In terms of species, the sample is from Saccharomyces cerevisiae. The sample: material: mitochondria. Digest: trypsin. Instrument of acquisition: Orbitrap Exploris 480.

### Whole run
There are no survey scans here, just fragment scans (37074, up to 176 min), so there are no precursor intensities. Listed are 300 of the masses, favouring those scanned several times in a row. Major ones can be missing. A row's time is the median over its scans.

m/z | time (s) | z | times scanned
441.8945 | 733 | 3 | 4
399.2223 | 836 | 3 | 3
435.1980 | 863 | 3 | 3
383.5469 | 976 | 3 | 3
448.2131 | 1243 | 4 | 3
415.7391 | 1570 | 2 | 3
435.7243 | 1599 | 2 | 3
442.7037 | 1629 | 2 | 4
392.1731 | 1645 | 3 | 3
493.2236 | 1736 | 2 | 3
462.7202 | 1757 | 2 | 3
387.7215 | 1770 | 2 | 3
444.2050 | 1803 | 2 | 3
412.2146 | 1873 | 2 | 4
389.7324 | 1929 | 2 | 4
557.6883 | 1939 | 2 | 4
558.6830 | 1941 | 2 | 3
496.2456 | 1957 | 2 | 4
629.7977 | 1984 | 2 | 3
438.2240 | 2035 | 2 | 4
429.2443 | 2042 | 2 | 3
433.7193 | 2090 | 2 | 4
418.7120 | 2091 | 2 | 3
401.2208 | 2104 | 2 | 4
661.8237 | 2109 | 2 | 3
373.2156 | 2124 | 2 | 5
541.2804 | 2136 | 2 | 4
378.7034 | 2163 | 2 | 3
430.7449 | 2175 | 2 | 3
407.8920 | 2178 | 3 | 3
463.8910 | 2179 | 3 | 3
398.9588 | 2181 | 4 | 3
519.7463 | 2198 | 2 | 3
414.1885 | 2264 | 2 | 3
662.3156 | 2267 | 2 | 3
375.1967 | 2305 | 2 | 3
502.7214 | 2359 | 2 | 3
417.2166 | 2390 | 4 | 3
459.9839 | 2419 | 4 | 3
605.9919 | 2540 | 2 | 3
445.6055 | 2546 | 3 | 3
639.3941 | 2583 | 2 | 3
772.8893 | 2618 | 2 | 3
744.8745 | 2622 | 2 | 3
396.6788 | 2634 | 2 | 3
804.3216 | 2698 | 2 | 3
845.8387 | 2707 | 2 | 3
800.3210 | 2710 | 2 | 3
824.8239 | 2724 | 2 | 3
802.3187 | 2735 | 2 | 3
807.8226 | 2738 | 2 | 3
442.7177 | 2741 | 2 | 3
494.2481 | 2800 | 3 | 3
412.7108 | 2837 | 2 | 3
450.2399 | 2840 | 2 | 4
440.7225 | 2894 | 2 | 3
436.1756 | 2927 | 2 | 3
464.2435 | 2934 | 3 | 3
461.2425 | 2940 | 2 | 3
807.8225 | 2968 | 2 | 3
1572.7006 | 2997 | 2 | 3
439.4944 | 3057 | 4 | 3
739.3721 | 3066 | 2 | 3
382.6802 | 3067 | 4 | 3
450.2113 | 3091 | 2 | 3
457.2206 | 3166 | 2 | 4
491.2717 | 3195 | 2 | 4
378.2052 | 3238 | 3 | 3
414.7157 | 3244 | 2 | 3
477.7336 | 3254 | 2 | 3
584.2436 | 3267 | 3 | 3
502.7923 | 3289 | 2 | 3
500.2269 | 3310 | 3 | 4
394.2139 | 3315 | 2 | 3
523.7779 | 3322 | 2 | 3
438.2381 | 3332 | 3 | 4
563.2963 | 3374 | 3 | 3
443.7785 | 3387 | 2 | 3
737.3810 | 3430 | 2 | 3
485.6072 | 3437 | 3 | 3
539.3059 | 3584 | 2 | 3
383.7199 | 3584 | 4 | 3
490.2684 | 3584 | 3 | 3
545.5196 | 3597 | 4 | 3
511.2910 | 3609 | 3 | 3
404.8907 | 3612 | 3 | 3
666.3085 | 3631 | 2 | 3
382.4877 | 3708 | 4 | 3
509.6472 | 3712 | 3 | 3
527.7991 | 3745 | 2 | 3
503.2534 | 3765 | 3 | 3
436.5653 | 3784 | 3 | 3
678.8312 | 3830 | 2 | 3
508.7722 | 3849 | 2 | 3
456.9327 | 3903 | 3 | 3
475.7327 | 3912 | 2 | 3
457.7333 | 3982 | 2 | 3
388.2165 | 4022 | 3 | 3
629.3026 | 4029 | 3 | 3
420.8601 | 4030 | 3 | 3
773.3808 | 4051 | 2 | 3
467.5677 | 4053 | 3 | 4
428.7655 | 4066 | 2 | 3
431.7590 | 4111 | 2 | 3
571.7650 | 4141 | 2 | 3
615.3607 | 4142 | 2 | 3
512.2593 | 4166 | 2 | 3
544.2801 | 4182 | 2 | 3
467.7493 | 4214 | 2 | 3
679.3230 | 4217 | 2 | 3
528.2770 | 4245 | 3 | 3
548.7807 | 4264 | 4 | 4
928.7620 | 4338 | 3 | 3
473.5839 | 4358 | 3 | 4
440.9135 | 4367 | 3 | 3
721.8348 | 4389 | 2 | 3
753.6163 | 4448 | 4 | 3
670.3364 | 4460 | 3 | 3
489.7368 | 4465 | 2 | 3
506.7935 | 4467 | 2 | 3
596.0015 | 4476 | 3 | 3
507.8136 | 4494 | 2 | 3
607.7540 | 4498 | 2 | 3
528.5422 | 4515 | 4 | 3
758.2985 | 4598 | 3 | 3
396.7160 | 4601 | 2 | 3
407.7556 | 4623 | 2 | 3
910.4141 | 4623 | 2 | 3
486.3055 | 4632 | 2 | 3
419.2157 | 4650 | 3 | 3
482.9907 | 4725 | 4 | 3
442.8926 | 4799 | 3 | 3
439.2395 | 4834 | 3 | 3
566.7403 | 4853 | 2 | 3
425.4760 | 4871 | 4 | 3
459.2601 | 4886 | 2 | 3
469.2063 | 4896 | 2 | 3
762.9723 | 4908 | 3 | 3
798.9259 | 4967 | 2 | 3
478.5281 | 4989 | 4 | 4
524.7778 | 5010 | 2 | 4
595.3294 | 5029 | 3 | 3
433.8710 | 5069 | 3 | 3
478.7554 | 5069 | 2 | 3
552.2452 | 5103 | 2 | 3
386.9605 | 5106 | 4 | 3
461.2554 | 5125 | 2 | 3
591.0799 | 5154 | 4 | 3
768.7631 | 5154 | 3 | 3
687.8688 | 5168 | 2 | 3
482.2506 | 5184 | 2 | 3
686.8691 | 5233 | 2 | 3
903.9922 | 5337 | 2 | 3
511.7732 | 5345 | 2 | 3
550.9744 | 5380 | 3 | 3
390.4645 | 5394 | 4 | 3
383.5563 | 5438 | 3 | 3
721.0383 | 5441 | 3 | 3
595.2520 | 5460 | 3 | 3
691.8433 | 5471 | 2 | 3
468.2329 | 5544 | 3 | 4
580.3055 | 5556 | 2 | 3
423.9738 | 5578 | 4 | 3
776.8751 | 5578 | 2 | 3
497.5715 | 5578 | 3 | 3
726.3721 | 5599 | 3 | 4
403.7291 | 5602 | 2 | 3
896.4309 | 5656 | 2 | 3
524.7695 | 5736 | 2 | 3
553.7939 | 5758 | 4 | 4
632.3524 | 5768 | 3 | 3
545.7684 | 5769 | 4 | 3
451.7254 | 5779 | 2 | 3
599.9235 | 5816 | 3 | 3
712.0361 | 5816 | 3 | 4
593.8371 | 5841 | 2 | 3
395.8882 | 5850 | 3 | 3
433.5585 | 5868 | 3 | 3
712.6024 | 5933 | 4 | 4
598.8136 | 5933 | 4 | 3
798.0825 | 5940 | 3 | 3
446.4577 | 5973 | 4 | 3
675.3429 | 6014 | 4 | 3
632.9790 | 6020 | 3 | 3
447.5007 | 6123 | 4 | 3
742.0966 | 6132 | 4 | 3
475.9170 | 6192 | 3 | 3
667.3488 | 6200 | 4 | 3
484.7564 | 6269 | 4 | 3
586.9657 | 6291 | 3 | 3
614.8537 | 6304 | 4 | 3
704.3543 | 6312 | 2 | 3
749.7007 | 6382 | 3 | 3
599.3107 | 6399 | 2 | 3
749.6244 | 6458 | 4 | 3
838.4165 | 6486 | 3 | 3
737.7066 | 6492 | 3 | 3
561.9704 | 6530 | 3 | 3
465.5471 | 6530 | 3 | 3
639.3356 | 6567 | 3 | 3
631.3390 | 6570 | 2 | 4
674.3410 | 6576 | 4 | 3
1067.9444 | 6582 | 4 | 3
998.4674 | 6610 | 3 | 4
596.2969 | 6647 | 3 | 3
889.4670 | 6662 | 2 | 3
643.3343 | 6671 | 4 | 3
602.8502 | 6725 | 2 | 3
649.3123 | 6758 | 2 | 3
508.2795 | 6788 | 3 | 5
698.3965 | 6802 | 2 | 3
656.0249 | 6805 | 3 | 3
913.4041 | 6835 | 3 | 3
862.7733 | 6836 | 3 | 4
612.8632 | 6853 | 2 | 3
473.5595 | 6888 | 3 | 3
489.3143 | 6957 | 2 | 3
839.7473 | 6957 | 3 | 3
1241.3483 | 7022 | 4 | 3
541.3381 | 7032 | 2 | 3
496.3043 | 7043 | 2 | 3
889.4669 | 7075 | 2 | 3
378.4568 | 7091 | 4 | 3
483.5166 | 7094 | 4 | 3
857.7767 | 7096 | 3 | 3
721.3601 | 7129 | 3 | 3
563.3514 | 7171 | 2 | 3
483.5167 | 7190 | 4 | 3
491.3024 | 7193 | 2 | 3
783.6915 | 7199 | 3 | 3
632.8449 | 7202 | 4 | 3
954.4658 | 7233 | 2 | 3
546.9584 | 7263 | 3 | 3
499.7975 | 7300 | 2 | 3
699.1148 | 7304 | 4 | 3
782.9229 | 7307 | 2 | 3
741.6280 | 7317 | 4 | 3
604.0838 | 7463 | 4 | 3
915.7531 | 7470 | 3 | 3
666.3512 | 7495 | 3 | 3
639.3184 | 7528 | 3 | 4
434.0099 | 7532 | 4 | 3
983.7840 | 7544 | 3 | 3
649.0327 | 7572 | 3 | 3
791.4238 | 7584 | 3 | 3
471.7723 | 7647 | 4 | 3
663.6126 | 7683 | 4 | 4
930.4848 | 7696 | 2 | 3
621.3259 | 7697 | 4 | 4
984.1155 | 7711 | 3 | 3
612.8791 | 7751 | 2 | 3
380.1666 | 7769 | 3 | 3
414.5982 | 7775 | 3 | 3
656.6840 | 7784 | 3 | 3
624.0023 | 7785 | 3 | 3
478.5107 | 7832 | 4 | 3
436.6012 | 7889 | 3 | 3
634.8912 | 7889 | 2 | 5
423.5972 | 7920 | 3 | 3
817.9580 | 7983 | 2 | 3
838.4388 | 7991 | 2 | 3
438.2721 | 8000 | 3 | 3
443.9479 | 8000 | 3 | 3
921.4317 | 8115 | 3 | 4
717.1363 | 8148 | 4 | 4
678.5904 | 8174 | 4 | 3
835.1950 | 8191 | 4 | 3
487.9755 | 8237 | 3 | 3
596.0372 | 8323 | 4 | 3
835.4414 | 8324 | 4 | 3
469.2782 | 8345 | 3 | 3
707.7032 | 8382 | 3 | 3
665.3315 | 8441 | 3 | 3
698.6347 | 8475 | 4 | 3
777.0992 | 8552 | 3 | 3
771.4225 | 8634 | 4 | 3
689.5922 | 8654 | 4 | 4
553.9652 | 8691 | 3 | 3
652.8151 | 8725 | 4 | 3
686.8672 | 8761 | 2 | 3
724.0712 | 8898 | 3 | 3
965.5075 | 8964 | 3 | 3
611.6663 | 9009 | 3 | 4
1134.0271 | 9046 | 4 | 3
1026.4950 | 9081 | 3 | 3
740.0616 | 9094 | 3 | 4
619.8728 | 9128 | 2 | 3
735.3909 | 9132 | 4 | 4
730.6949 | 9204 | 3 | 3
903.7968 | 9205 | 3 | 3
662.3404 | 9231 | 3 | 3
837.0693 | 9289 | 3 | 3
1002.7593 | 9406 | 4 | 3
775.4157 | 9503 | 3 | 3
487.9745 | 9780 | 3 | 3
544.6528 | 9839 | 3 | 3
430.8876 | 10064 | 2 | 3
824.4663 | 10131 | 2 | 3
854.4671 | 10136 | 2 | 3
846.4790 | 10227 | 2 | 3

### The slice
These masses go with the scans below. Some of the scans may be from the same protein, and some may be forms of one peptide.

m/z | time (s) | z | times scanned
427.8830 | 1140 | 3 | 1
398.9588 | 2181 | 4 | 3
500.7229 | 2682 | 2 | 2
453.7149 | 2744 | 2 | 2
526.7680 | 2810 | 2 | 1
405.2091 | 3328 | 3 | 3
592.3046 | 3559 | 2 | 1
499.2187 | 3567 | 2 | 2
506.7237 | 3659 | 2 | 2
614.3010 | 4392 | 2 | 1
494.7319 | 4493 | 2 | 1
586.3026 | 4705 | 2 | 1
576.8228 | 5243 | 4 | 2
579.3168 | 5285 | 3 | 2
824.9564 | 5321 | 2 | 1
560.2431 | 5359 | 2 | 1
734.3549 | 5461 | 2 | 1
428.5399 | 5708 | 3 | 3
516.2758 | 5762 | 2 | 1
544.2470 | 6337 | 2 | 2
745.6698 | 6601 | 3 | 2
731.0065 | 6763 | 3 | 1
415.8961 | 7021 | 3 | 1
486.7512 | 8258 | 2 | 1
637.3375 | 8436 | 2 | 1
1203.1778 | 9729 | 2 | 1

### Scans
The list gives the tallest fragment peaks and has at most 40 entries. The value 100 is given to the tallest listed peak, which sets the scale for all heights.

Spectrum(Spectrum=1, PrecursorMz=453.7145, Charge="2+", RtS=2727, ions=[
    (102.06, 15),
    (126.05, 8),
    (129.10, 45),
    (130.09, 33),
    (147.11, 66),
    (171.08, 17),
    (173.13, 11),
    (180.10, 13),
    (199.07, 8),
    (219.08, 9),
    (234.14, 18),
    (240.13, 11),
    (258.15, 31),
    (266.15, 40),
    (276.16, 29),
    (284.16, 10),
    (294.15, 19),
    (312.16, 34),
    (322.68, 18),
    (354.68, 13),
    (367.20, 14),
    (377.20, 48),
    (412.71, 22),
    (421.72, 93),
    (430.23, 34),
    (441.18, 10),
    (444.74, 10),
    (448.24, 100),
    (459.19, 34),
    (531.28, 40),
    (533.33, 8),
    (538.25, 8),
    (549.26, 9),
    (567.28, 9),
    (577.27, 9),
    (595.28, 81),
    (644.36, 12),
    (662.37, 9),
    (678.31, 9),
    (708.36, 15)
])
First choice: [Glu->pyro-Glu]-ESLM[Oxidation]ATEK - 75%
Source protein: Cytochrome c oxidase subunit 13, mitochondrial (COX13, P32799), if the peptide is right
Labelled peaks:
102.06: immonium E
129.10: y1-18
130.09: y1-17
147.11: y1
171.08: a2
199.07: b2
219.08: int. M[Oxidation]A
258.15: y2-18
276.16: y2
284.16: a3
294.15: b3-18
312.16: b3
322.68: y6-64(2+)
354.68: y6(2+)
377.20: y3
421.72: precursor-64(2+)
430.23: y4-18
441.18: b4-18
448.24: y4
459.19: b4
531.28: y5-64
567.28: b6-64
577.27: y5-18
595.28: y5
644.36: y6-64
708.36: y6

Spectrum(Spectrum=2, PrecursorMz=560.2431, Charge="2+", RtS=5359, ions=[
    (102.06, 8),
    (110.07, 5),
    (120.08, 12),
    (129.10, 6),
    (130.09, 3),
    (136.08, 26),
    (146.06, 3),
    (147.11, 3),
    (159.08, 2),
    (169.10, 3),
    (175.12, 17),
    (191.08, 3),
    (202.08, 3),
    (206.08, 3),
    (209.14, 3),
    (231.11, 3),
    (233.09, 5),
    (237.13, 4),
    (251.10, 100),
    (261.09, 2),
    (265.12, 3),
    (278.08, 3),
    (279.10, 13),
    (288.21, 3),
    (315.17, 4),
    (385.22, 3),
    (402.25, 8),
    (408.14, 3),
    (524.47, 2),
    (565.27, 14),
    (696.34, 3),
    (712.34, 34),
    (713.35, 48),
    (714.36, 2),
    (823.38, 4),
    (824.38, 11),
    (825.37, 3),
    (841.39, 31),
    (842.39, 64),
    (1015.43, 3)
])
First choice: DYEFM[Dioxidation]NIR - 90%
Source protein: Cytochrome c oxidase subunit 13, mitochondrial (COX13, P32799)
Labelled peaks:
102.06: immonium E
120.08: immonium F
136.08: immonium Y
175.12: y1
251.10: a2
261.09: b2-18
278.08: int. M[Dioxidation]N
279.10: b2
288.21: y2
385.22: y3-17
402.25: y3
408.14: b3
565.27: y4
712.34: y5
823.38: y6-18
841.39: y6

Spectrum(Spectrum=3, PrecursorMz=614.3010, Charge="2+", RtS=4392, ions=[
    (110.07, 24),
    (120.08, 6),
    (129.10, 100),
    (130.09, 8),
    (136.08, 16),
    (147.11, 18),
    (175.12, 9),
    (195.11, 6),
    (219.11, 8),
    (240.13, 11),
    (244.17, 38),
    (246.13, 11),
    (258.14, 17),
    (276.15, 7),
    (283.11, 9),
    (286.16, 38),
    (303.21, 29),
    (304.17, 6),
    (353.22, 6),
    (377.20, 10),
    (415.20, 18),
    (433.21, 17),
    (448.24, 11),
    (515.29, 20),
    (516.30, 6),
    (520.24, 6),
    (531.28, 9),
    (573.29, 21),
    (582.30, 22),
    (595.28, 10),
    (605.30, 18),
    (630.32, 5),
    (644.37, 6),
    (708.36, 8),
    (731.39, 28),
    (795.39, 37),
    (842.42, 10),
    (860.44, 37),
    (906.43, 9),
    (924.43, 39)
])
First choice: [Formyl]-FKESLM[Oxidation]ATEK - 80%; else FK[Formyl]ESLM[Oxidation]ATEK - 5%
Source protein: Cytochrome c oxidase subunit 13, mitochondrial (COX13, P32799)
Labelled peaks for the leading candidate:
120.08: immonium F
129.10: y1-18
130.09: y1-17
147.11: y1
258.14: y2-18
276.15: y2
286.16: b2-18
304.17: b2
377.20: y3
415.20: b3-18
433.21: b3
448.24: y4
520.24: b4
531.28: y5-64
582.30: precursor-64(2+)
595.28: y5
605.30: precursor-18(2+)
708.36: y6
731.39: y7-64
795.39: y7
860.44: y8-64
906.43: y8-18
924.43: y8

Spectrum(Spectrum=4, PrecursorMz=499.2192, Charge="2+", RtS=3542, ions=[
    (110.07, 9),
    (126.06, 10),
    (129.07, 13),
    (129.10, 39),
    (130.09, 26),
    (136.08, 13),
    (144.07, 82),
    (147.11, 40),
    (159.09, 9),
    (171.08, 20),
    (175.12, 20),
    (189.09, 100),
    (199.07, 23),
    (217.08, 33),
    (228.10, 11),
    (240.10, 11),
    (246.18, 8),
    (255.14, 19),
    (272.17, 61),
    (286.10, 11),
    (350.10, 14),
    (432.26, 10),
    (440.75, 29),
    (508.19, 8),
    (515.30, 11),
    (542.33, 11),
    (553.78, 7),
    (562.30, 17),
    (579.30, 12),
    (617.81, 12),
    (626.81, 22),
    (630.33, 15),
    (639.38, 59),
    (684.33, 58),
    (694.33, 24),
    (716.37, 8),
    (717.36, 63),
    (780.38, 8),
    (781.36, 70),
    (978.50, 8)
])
First choice: DTSN[Deamidated]M[Oxidation]WVK - 95%
Source protein: Cytochrome c oxidase subunit 13, mitochondrial (COX13, P32799)
Labelled peaks:
129.10: y1-18
130.09: y1-17
147.11: y1
159.09: immonium W
189.09: a2
199.07: b2-18
217.08: b2
246.18: y2
286.10: b3-18
350.10: int. SN[Deamidated]M[Oxidation]
432.26: y3
515.30: y4-64
579.30: y4
630.33: y5-64
694.33: y5
717.36: y6-64
781.36: y6

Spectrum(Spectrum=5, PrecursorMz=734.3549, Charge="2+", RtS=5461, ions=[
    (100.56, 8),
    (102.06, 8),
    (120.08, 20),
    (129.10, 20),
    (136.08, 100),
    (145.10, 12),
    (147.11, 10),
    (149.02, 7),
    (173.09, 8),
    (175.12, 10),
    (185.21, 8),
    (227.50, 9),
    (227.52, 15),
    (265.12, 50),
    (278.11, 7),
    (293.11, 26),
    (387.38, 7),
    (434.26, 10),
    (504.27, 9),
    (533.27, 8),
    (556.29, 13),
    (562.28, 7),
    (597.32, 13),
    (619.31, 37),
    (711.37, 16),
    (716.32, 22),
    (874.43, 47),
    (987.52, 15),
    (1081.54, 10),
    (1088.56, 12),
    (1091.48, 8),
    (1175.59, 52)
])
First choice: YESTLYNYSSLK - 99%
Source protein: Mitochondrial glycine transporter (HEM25, Q07534) (or a close relative)
Labelled peaks:
102.06: immonium E
129.10: y1-18
136.08: immonium Y
147.11: y1
265.12: a2
278.11: int. YN
293.11: b2
434.26: y4
597.32: y5
711.37: y6
874.43: y7
987.52: y8
1088.56: y9
1175.59: y10

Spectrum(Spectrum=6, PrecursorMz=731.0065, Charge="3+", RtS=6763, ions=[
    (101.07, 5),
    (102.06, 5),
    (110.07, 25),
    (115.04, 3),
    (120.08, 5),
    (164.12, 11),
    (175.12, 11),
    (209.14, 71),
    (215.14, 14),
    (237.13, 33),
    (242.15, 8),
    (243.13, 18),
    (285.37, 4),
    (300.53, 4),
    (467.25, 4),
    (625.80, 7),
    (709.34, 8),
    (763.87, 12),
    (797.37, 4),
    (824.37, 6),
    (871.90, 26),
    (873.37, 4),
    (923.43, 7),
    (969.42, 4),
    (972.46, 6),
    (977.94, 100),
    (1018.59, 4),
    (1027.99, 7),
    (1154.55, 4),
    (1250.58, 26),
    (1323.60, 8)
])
First choice: HVPDSEWPRDYEFMNIR - 90%
Source protein: Cytochrome c oxidase subunit 13, mitochondrial (COX13, P32799)
Labelled peaks:
102.06: immonium E
110.07: immonium H
120.08: immonium F
175.12: y1
209.14: a2
237.13: b2
763.87: y11(2+)
871.90: y13(2+)
972.46: y7
977.94: y15(2+)

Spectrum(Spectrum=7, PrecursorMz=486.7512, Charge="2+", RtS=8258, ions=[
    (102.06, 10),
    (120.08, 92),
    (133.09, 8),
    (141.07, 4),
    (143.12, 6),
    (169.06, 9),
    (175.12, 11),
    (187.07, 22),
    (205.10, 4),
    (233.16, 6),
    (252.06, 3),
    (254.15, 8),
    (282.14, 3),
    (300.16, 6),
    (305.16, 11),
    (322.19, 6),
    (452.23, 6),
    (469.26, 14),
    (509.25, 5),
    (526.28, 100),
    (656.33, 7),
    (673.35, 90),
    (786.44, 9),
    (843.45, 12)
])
First choice: EGLFGFFR - 99%
Source protein: Mitochondrial glycine transporter (HEM25, Q07534) (or a close relative)
Labelled peaks:
102.06: a1
120.08: immonium F
169.06: b2-18
175.12: y1
187.07: b2
205.10: int. FG
282.14: b3-18
300.16: b3
305.16: y2-17
322.19: y2
452.23: y3-17
469.26: y3
509.25: y4-17
526.28: y4
656.33: y5-17
673.35: y5
786.44: y6
843.45: y7

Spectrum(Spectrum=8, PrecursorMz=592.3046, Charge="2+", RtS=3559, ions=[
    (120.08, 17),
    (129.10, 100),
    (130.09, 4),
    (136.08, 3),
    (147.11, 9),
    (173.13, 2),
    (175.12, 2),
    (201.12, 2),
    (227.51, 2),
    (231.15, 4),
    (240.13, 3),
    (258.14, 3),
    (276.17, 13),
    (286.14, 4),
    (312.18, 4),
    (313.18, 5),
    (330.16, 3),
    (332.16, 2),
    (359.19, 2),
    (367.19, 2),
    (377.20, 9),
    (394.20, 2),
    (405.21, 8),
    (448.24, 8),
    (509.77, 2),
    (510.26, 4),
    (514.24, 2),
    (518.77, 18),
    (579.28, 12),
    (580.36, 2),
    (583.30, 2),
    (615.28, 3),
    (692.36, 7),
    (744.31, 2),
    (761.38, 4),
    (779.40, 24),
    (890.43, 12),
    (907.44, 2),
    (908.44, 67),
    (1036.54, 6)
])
First choice: FKESLMATEK - 99%
Source protein: Cytochrome c oxidase subunit 13, mitochondrial (COX13, P32799)
Labelled peaks:
120.08: immonium F
129.10: y1-18
130.09: y1-17
147.11: y1
173.13: int. SL-28
201.12: int. SL
258.14: y2-18
276.17: b2
330.16: int. ESL
332.16: int. SLM
359.19: y3-18
377.20: y3
405.21: b3
448.24: y4
509.77: y9-18(2+)
510.26: y9-17(2+)
518.77: y9(2+)
579.28: y5
583.30: precursor-18(2+)
692.36: y6
761.38: y7-18
779.40: y7

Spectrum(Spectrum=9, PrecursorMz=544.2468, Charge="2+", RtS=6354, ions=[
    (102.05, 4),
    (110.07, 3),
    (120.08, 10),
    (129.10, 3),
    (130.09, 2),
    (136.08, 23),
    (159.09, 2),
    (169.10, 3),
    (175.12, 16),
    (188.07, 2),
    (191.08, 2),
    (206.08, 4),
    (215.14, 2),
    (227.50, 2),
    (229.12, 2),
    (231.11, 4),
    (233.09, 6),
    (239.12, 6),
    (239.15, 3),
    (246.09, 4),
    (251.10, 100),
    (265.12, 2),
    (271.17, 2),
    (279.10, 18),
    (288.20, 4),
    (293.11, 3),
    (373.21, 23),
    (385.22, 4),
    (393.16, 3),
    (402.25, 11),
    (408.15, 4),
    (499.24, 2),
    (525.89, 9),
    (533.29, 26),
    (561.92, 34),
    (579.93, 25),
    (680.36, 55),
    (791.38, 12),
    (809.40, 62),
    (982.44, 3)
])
Against scan 2, this peptide measures about 31.99 Da lighter. Recurring here: scan 2's b2, b3, y1, y2 and y3. Moved by the same mass: that scan's y4 to 533.29, y5 to 680.36, y6 to 809.40.
First choice: DYEFMNIR - 99%
Source protein: Cytochrome c oxidase subunit 13, mitochondrial (COX13, P32799)
Labelled peaks:
102.05: immonium E
120.08: immonium F
136.08: immonium Y
175.12: y1
246.09: int. MN
251.10: a2
265.12: int. YE-28
271.17: y2-17
279.10: b2
288.20: y2
293.11: int. YE
385.22: y3-17
393.16: int. FMN
402.25: y3
408.15: b3
533.29: y4
680.36: y5
791.38: y6-18
809.40: y6

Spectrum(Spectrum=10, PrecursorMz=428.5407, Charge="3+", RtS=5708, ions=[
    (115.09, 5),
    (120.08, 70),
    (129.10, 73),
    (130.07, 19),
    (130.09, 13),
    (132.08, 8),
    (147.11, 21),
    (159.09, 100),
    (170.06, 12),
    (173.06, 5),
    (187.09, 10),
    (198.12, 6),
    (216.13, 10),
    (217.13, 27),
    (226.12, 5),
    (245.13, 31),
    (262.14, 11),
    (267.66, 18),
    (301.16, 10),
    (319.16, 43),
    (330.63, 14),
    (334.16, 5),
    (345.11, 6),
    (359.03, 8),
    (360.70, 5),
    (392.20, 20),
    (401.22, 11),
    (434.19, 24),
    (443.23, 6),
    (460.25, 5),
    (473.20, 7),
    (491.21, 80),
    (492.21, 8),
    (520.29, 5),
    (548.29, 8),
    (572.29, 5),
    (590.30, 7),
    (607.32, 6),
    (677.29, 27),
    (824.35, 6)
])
First choice: SKPFFWGDGDK - 99%
Source protein: Cytochrome c oxidase subunit 13, mitochondrial (COX13, P32799)
Labelled peaks:
120.08: immonium F
129.10: y1-18
130.09: y1-17
147.11: y1
159.09: immonium W
173.06: int. GD
198.12: b2-18
216.13: b2
217.13: int. PF-28
245.13: int. PF
262.14: y2
319.16: y3
330.63: y6-17(2+)
334.16: int. FW
345.11: int. GDGD
392.20: int. PFF
434.19: y4
443.23: b4-17
460.25: b4
473.20: y5-18
491.21: y5
520.29: int. KPFF
590.30: b5-17
607.32: b5
677.29: y6
824.35: y7

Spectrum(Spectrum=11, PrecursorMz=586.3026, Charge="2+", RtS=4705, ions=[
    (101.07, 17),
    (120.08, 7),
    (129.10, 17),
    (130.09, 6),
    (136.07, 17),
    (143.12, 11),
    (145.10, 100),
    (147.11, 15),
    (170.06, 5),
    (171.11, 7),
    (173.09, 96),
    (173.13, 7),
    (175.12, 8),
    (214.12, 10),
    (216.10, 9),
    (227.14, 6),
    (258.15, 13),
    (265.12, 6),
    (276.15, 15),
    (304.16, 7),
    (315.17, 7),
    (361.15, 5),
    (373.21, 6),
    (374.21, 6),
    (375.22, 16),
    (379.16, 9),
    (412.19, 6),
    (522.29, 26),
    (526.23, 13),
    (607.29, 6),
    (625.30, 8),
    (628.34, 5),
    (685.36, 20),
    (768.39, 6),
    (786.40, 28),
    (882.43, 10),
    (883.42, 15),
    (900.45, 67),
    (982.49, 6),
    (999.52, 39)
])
First choice: TAVNTYFVEK - 99%
Source protein: Cytochrome c oxidase subunit 13, mitochondrial (COX13, P32799)
Labelled peaks:
120.08: immonium F
129.10: y1-18
130.09: y1-17
136.07: immonium Y
143.12: int. AV-28
145.10: a2
147.11: y1
171.11: int. AV
173.09: b2
214.12: int. VN
216.10: int. NT
258.15: y2-18
265.12: int. TY
276.15: y2
361.15: int. NTY-18
375.22: y3
379.16: int. NTY
412.19: int. TYF
522.29: y4
526.23: int. NTYF
685.36: y5
768.39: y6-18
786.40: y6
882.43: y7-18
883.42: y7-17
900.45: y7
982.49: y8-17
999.52: y8

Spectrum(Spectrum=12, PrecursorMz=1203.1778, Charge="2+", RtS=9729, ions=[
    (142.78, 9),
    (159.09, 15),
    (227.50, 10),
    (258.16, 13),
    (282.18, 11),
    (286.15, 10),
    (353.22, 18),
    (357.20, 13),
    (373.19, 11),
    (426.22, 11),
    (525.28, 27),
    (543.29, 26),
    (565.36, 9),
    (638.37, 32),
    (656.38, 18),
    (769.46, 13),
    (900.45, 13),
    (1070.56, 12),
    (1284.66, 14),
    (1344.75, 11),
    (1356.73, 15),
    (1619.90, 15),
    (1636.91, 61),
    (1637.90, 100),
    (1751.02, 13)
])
First choice: ISVWVALPAIALTAVNTYFVEK - 60%
Source protein: Cytochrome c oxidase subunit 13, mitochondrial (COX13, P32799), if the peptide is right
Labelled peaks:
159.09: immonium W
282.18: b3-18
353.22: int. ALPA
373.19: int. SVW
638.37: b6-18
656.38: b6
769.46: b7
900.45: y7
1070.56: y9
1636.91: y15

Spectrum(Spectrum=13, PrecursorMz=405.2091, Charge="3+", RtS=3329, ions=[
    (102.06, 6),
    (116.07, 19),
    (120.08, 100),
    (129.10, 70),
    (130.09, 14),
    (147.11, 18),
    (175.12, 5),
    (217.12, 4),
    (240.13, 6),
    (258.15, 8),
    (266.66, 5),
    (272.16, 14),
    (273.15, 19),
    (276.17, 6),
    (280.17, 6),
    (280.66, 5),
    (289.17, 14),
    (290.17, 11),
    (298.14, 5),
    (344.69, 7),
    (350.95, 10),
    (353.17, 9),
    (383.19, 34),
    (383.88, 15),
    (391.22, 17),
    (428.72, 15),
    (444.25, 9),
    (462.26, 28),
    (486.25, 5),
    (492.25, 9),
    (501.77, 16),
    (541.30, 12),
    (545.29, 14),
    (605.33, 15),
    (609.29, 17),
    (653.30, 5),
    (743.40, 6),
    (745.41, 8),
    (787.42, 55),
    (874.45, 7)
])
Compared with scan 8, this peptide measures about 30.01 Da heavier. The peaks in common include that scan's b2 and y1. Moved by the same mass: that scan's y5 to 609.29.
First choice: FKESLM[Oxidation]ATE[Methyl]K - 90%
Source protein: Cytochrome c oxidase subunit 13, mitochondrial (COX13, P32799)
Labelled peaks:
102.06: immonium E
120.08: immonium F
129.10: y1-18
130.09: y1-17
147.11: y1
240.13: int. KE-18
258.15: int. KE
272.16: y2-18
276.17: b2
290.17: y2
383.88: precursor-64(3+)
391.22: y3
444.25: y4-18
462.26: y4
492.25: b4
545.29: y5-64
605.33: b5
609.29: y5
745.41: y7-64
874.45: y8-64

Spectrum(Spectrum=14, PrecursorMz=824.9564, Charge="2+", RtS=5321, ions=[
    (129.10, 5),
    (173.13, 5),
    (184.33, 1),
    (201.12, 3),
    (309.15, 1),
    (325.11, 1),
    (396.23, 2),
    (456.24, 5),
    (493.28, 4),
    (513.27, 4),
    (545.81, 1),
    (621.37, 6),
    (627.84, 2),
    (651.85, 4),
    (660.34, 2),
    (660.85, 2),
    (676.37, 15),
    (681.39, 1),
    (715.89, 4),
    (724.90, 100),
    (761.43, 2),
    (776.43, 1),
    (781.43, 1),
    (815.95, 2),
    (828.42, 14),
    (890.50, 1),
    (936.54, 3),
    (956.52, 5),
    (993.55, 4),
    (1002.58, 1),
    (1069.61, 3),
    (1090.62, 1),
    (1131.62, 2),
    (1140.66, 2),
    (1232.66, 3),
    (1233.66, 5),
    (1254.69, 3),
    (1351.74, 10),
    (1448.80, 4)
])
First choice: SLPPNALKPAFGPPDK - 99%
Source protein: Cytochrome c oxidase subunit 13, mitochondrial (COX13, P32799)
Labelled peaks:
129.10: y1-18
173.13: a2
201.12: b2
309.15: int. PPN
396.23: int. PNAL
456.24: y4
493.28: int. PPNAL
513.27: y5
621.37: int. PPNALK
627.84: y12(2+)
660.34: y6
676.37: y13(2+)
715.89: y14-18(2+)
724.90: y14(2+)
781.43: y15(2+)
815.95: precursor-18(2+)
828.42: y8
956.52: y9
1069.61: y10
1140.66: y11
1254.69: y12
1351.74: y13
1448.80: y14

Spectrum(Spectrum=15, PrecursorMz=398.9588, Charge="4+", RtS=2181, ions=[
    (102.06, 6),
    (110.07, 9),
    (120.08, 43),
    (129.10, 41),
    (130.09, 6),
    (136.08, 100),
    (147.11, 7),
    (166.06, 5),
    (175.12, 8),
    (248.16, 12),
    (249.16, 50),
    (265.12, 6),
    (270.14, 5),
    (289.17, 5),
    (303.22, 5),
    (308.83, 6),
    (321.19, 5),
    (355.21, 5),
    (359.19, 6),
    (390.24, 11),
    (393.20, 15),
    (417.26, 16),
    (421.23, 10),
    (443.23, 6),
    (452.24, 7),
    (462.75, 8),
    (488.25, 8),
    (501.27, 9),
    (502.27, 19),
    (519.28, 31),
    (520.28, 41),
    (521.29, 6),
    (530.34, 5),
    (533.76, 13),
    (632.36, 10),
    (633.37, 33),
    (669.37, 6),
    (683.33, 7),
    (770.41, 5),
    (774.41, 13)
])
First choice: FKESLM[Oxidation]ATEK[Carbamidomethyl]HAK - 35%
Source protein: Cytochrome c oxidase subunit 13, mitochondrial (COX13, P32799), if the peptide is right
Labelled peaks:
102.06: immonium E
110.07: immonium H
120.08: immonium F
129.10: y1-18
130.09: y1-17
147.11: y1
355.21: y3
421.23: y7(2+)
669.37: y5
770.41: y6

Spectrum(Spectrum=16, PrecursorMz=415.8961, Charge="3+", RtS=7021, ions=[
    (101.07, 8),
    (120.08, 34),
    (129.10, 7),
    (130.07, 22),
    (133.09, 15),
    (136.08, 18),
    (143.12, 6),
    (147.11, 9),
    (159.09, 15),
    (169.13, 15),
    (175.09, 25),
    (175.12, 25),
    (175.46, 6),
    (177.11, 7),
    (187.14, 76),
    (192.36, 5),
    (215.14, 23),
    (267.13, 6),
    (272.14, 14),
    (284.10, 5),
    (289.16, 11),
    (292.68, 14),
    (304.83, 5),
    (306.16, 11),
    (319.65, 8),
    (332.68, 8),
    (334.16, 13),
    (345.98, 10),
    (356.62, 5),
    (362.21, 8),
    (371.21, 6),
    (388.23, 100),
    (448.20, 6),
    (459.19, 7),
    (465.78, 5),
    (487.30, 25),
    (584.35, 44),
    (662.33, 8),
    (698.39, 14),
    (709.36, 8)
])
First choice: TLFWNPVVNR - 99%
Source protein: Cytochrome c oxidase subunit 13, mitochondrial (COX13, P32799)
Labelled peaks:
120.08: immonium F
159.09: immonium W
175.12: y1
187.14: a2
215.14: b2
272.14: y2-17
289.16: y2
292.68: y5(2+)
306.16: int. FW-28
334.16: int. FW
362.21: b3
371.21: y3-17
388.23: y3
448.20: int. FWN
487.30: y4
584.35: y5
662.33: b5
698.39: y6

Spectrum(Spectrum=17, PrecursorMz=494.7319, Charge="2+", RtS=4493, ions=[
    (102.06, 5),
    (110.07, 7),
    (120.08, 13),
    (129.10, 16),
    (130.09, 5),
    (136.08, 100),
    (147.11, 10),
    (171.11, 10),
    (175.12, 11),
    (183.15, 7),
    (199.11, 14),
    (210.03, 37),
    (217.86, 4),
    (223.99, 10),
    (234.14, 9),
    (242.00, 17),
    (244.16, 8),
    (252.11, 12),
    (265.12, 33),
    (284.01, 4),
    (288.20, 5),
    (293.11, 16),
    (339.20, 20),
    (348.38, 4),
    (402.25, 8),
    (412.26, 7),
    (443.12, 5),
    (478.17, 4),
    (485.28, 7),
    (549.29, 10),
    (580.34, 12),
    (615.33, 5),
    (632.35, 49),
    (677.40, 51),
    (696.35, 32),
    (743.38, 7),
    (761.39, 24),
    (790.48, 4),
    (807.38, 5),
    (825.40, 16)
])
Relative to scan 9, this peptide measures about 99.03 Da lighter. Shared peaks include scan 9's y1, y2 and y3.
First choice: YEFM[Oxidation]NIR - 99%
Source protein: Cytochrome c oxidase subunit 13, mitochondrial (COX13, P32799)
Labelled peaks:
102.06: immonium E
120.08: immonium F
136.08: immonium Y
175.12: y1
265.12: a2
288.20: y2
293.11: b2
402.25: y3
485.28: y4-64
549.29: y4
632.35: y5-64
696.35: y5
761.39: y6-64
807.38: y6-18
825.40: y6

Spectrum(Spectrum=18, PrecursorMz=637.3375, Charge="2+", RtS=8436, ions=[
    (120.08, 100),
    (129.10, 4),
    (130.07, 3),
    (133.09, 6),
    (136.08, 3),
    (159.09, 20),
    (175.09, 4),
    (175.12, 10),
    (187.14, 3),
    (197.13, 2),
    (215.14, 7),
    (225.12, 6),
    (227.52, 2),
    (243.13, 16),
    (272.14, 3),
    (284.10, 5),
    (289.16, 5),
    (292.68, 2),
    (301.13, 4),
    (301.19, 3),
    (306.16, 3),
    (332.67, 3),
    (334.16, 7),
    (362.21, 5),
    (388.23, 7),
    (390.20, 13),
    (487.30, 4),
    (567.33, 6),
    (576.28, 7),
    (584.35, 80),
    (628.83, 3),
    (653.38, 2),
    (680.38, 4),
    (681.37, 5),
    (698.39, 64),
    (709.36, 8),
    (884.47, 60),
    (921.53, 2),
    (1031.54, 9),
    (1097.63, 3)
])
Compared with scan 16, the neutral mass is about 27.99 Da heavier. Shared peaks include scan 16's y1, y2, y3, y4, y5, y5(2+) and y6. Shifted by that mass: that scan's b2 to 243.13, b3 to 390.20.
First choice: [Formyl]-TLFWNPVVNR - 90%
Source protein: Cytochrome c oxidase subunit 13, mitochondrial (COX13, P32799)
Labelled peaks:
120.08: immonium F
159.09: immonium W
175.12: y1
197.13: int. PV
215.14: a2
225.12: b2-18
243.13: b2
272.14: y2-17
289.16: y2
292.68: y5(2+)
301.13: int. WN
306.16: int. FW-28
334.16: int. FW
362.21: a3
388.23: y3
390.20: b3
487.30: y4
567.33: y5-17
576.28: b4
584.35: y5
628.83: precursor-17(2+)
681.37: y6-17
698.39: y6
884.47: y7
1031.54: y8

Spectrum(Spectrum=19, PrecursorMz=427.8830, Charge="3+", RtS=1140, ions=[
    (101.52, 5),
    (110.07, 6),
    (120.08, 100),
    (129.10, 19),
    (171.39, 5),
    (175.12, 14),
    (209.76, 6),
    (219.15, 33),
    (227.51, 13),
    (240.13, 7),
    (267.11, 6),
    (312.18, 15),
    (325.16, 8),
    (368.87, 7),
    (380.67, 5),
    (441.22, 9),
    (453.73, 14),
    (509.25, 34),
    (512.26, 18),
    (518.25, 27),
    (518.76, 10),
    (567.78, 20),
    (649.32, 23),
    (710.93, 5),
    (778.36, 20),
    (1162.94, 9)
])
First choice: FVEKEHAEHR - 99%
Source protein: Cytochrome c oxidase subunit 13, mitochondrial (COX13, P32799)
Labelled peaks:
110.07: immonium H
120.08: immonium F
175.12: y1
219.15: a2
267.11: int. EH
312.18: y2
325.16: y5(2+)
380.67: y6-18(2+)
441.22: y3
453.73: y7(2+)
509.25: y8-18(2+)
512.26: y4
518.25: y8(2+)
567.78: y9(2+)
649.32: y5
778.36: y6

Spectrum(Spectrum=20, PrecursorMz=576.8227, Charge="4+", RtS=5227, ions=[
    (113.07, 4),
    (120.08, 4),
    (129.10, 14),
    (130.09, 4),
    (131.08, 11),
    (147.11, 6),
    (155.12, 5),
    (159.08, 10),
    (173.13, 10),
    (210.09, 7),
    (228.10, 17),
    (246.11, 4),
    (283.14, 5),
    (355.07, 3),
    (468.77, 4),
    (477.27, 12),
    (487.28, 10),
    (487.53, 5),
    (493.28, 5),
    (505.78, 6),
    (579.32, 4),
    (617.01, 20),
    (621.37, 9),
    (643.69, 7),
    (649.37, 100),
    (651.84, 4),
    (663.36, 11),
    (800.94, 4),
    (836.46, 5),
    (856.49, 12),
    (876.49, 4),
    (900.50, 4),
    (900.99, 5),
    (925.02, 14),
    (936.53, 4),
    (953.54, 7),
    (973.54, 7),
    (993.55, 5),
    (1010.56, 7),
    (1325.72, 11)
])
First choice: ASSLPPNALKPAFGPPDKVAAQK - 99%
Source protein: Cytochrome c oxidase subunit 13, mitochondrial (COX13, P32799)
Labelled peaks:
120.08: immonium F
129.10: y1-18
130.09: y1-17
131.08: a2
147.11: y1
159.08: b2
228.10: b3-18
246.11: b3
283.14: int. PNA
477.27: y9(2+)
493.28: int. PPNAL
505.78: y10(2+)
579.32: y11(2+)
617.01: y18(3+)
621.37: int. PPNALK
649.37: y19(3+)
663.36: y13(2+)
856.49: y8
876.49: y17(2+)
925.02: y18(2+)
953.54: y9
973.54: y19(2+)
1010.56: y10
1325.72: y13

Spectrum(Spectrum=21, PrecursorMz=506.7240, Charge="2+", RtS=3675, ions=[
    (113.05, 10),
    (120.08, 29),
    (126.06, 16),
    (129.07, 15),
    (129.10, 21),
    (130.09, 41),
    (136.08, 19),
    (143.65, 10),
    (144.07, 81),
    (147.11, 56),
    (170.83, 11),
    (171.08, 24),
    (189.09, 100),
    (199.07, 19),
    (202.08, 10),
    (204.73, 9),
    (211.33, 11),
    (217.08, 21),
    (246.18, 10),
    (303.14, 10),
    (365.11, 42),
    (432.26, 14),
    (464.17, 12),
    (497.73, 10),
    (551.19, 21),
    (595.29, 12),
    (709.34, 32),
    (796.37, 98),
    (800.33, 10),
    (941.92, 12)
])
Against scan 4, this peptide measures about 15.01 Da heavier. Shared peaks include scan 4's b2, y1, y2 and y3. Moved by the same mass: that scan's y5 to 709.34, y6 to 796.37.
First choice: DTSNM[Dioxidation]WVK - 85%
Source protein: Cytochrome c oxidase subunit 13, mitochondrial (COX13, P32799)
Labelled peaks:
129.10: y1-18
130.09: y1-17
147.11: y1
189.09: a2
199.07: b2-18
202.08: int. SN
217.08: b2
246.18: y2
365.11: int. SNM[Dioxidation]
432.26: y3
551.19: int. SNM[Dioxidation]W
595.29: y4
709.34: y5
796.37: y6

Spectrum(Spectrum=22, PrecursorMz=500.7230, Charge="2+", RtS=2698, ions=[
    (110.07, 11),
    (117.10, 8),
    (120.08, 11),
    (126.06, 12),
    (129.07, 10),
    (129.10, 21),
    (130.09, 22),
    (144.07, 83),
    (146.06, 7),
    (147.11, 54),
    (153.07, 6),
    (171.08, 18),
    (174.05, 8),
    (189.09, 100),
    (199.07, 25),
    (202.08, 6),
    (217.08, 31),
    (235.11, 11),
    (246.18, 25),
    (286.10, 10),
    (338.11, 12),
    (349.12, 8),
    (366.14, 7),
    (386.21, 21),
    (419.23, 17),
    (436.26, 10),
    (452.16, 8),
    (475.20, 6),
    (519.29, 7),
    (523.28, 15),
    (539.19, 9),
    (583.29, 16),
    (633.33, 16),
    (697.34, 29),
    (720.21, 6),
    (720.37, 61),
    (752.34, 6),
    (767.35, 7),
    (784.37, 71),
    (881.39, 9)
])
Compared with scan 4, the neutral mass is about 3.01 Da heavier. The peaks in common include scan 4's b2, y1 and y2. Moved by the same mass: that scan's y5 to 697.34, y6 to 784.37.
First choice: DTSNM[Oxidation]W[Trp->Kynurenin]VK - 90%
Source protein: Cytochrome c oxidase subunit 13, mitochondrial (COX13, P32799)
Labelled peaks:
129.10: y1-18
130.09: y1-17
147.11: y1
189.09: a2
199.07: b2-18
202.08: int. SN
217.08: b2
246.18: y2
286.10: b3-18
338.11: int. M[Oxidation]W[Trp->Kynurenin]
349.12: int. SNM[Oxidation]
419.23: y3-17
436.26: y3
452.16: int. NM[Oxidation]W[Trp->Kynurenin]
519.29: y4-64
539.19: int. SNM[Oxidation]W[Trp->Kynurenin]
583.29: y4
697.34: y5
720.37: y6-64
767.35: y6-17
784.37: y6

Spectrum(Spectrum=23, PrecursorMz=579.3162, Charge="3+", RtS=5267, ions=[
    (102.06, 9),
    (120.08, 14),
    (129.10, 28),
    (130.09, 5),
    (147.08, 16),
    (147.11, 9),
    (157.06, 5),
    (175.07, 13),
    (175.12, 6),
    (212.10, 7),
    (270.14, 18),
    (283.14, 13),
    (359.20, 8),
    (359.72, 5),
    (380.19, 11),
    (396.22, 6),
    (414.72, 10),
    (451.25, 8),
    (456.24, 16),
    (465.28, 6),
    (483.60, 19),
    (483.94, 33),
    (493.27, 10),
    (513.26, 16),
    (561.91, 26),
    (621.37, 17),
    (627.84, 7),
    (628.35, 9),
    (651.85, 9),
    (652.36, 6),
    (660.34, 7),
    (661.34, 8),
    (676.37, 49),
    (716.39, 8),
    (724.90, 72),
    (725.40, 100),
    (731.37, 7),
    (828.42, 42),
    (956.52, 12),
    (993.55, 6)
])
Against scan 14, this peptide measures about 87.03 Da heavier. The peaks in common include that scan's y4, y5, y6, y8, y9, y12(2+), y13(2+) and y14(2+).
First choice: SSLPPNALKPAFGPPDK - 99%
Source protein: Cytochrome c oxidase subunit 13, mitochondrial (COX13, P32799)
Labelled peaks:
120.08: immonium F
129.10: y1-18
130.09: y1-17
147.08: a2
147.11: y1
157.06: b2-18
175.07: b2
212.10: int. PN
270.14: b3-18
283.14: int. PNA
359.20: y3
380.19: int. PPNA
396.22: int. PNAL
414.72: y8(2+)
456.24: y4
483.60: y14(3+)
493.27: int. PPNAL
513.26: y5
621.37: int. PPNALK
627.84: y12(2+)
628.35: y12(2+) isotope
660.34: y6
676.37: y13(2+)
716.39: y14-17(2+)
724.90: y14(2+)
725.40: y14(2+) isotope
731.37: y7
828.42: y8
956.52: y9

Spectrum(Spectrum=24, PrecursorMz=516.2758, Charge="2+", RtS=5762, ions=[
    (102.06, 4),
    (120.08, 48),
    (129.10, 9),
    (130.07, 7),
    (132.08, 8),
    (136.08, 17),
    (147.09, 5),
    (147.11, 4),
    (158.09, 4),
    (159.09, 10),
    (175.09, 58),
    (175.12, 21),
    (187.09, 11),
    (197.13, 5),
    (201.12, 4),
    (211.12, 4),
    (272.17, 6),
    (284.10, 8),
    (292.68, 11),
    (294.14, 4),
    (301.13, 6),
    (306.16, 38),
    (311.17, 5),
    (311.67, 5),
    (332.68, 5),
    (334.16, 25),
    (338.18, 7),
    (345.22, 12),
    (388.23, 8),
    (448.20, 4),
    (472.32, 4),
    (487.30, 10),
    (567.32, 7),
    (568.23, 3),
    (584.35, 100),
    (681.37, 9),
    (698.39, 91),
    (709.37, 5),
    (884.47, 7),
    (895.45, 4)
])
Against scan 16, this peptide measures about 214.13 Da lighter. The peaks in common include scan 16's y1, y3, y4, y5, y5(2+) and y6. Shifted by that mass: that scan's b5 to 448.20 (b3 here).
First choice: FWNPVVNR - 99%
Source protein: Cytochrome c oxidase subunit 13, mitochondrial (COX13, P32799)
Labelled peaks:
120.08: immonium F
158.09: y1-17
159.09: immonium W
175.12: y1
197.13: int. PV
292.68: y5(2+)
301.13: int. WN
306.16: a2
311.17: int. NPV
334.16: b2
388.23: y3
448.20: b3
487.30: y4
567.32: y5-17
584.35: y5
681.37: y6-17
698.39: y6
884.47: y7

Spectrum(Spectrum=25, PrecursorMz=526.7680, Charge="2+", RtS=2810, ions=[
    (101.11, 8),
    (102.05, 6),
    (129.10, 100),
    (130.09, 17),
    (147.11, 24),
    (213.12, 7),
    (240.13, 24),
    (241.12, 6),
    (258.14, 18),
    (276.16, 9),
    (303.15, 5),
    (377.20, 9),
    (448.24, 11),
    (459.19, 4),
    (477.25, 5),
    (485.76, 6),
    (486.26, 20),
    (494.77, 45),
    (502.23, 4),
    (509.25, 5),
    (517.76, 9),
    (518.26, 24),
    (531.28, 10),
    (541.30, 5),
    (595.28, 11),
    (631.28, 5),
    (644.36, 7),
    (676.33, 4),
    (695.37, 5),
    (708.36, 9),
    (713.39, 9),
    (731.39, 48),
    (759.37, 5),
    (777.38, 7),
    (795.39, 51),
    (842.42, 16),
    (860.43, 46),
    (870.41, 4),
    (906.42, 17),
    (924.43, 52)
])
Relative to scan 8, this peptide measures about 131.07 Da lighter. The peaks in common include scan 8's y1, y3 and y4.
First choice: KESLM[Oxidation]ATEK - 99%
Source protein: Cytochrome c oxidase subunit 13, mitochondrial (COX13, P32799)
Labelled peaks:
101.11: a1
102.05: immonium E
129.10: y1-18
130.09: y1-17
147.11: y1
240.13: b2-18
241.12: b2-17
258.14: b2
276.16: y2
303.15: b5(2+)
377.20: y3
448.24: y4
494.77: precursor-64(2+)
517.76: precursor-18(2+)
518.26: precursor-17(2+)
531.28: y5-64
541.30: b5-64
595.28: y5
644.36: y6-64
676.33: b6
708.36: y6
713.39: b7-64
731.39: y7-64
759.37: b7-18
777.38: b7
795.39: y7
842.42: b8-64
860.43: y8-64
906.42: b8
924.43: y8

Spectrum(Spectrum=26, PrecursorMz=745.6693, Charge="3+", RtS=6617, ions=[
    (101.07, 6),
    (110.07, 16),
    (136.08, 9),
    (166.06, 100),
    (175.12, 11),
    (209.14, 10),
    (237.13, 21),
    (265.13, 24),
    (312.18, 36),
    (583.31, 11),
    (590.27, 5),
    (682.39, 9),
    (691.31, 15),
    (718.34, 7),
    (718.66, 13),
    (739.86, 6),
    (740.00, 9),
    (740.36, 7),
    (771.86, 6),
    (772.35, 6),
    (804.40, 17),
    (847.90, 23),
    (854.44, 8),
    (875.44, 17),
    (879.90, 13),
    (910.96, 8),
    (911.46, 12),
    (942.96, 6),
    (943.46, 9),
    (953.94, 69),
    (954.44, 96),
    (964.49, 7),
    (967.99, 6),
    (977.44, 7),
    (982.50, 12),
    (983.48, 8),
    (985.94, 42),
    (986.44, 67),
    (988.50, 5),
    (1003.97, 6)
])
First choice: [Formyl]-HVPDSEWPRDYEFM[Oxidation]NIR - 30%
Source protein: Cytochrome c oxidase subunit 13, mitochondrial (COX13, P32799), if the peptide is right
Labelled peaks:
110.07: immonium H
136.08: immonium Y
166.06: b1
175.12: y1
237.13: a2
265.13: b2
740.00: precursor-17(3+)
771.86: y11(2+)
772.35: y11(2+) isotope
847.90: y13-64(2+)
879.90: y13(2+)
953.94: y15-64(2+)
954.44: y15-64(2+) isotope
985.94: y15(2+)
986.44: y15(2+) isotope

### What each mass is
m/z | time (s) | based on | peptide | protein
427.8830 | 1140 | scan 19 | FVEKEHAEHR | COX13
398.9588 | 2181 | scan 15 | FKESLM[Oxidation]ATEK[Carbamidomethyl]HAK (only a guess) | COX13, if the peptide is right
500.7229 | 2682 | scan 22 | DTSNM[Oxidation]W[Trp->Kynurenin]VK | COX13
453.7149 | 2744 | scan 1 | [Glu->pyro-Glu]-ESLM[Oxidation]ATEK (uncertain) | COX13, if the peptide is right
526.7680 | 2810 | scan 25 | KESLM[Oxidation]ATEK | COX13
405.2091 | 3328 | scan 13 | FKESLM[Oxidation]ATE[Methyl]K | COX13
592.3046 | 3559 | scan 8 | FKESLMATEK | COX13
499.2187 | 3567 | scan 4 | DTSN[Deamidated]M[Oxidation]WVK | COX13
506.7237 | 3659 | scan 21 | DTSNM[Dioxidation]WVK | COX13
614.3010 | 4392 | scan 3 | [Formyl]-FKESLM[Oxidation]ATEK (site uncertain) | COX13
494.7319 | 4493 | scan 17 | YEFM[Oxidation]NIR | COX13
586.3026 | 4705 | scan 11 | TAVNTYFVEK | COX13
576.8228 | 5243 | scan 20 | ASSLPPNALKPAFGPPDKVAAQK | COX13
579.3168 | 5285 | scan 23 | SSLPPNALKPAFGPPDK | COX13
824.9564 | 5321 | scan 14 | SLPPNALKPAFGPPDK | COX13
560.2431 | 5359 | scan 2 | DYEFM[Dioxidation]NIR | COX13
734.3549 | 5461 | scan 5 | YESTLYNYSSLK | HEM25 (or a close relative)
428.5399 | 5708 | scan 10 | SKPFFWGDGDK | COX13
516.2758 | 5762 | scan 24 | FWNPVVNR | COX13
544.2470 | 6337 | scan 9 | DYEFMNIR | COX13
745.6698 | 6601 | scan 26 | [Formyl]-HVPDSEWPRDYEFM[Oxidation]NIR (only a guess) | COX13, if the peptide is right
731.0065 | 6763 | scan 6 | HVPDSEWPRDYEFMNIR | COX13
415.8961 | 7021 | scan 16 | TLFWNPVVNR | COX13
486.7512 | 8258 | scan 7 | EGLFGFFR | HEM25 (or a close relative)
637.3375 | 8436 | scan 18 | [Formyl]-TLFWNPVVNR | COX13
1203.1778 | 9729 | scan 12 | ISVWVALPAIALTAVNTYFVEK (uncertain) | COX13, if the peptide is right

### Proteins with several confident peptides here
- Scans 2, 3, 4, 6, 8, 9, 10, 11, 13, 14, 16, 17, 18, 19, 20, 21, 22, 23, 24 and 25: 14 peptides of Cytochrome c oxidase subunit 13, mitochondrial (COX13, P32799). These scans cover residues 10-42, 46-53, 66-81 and 86-123 of its 129 residues. Scans 1, 12, 15 and 26 may belong here too.
- Scans 5 and 7: 2 peptides of Mitochondrial glycine transporter (HEM25, Q07534). These scans cover residues 145-156 and 166-173 of its 307 residues. Each could also come from a close relative.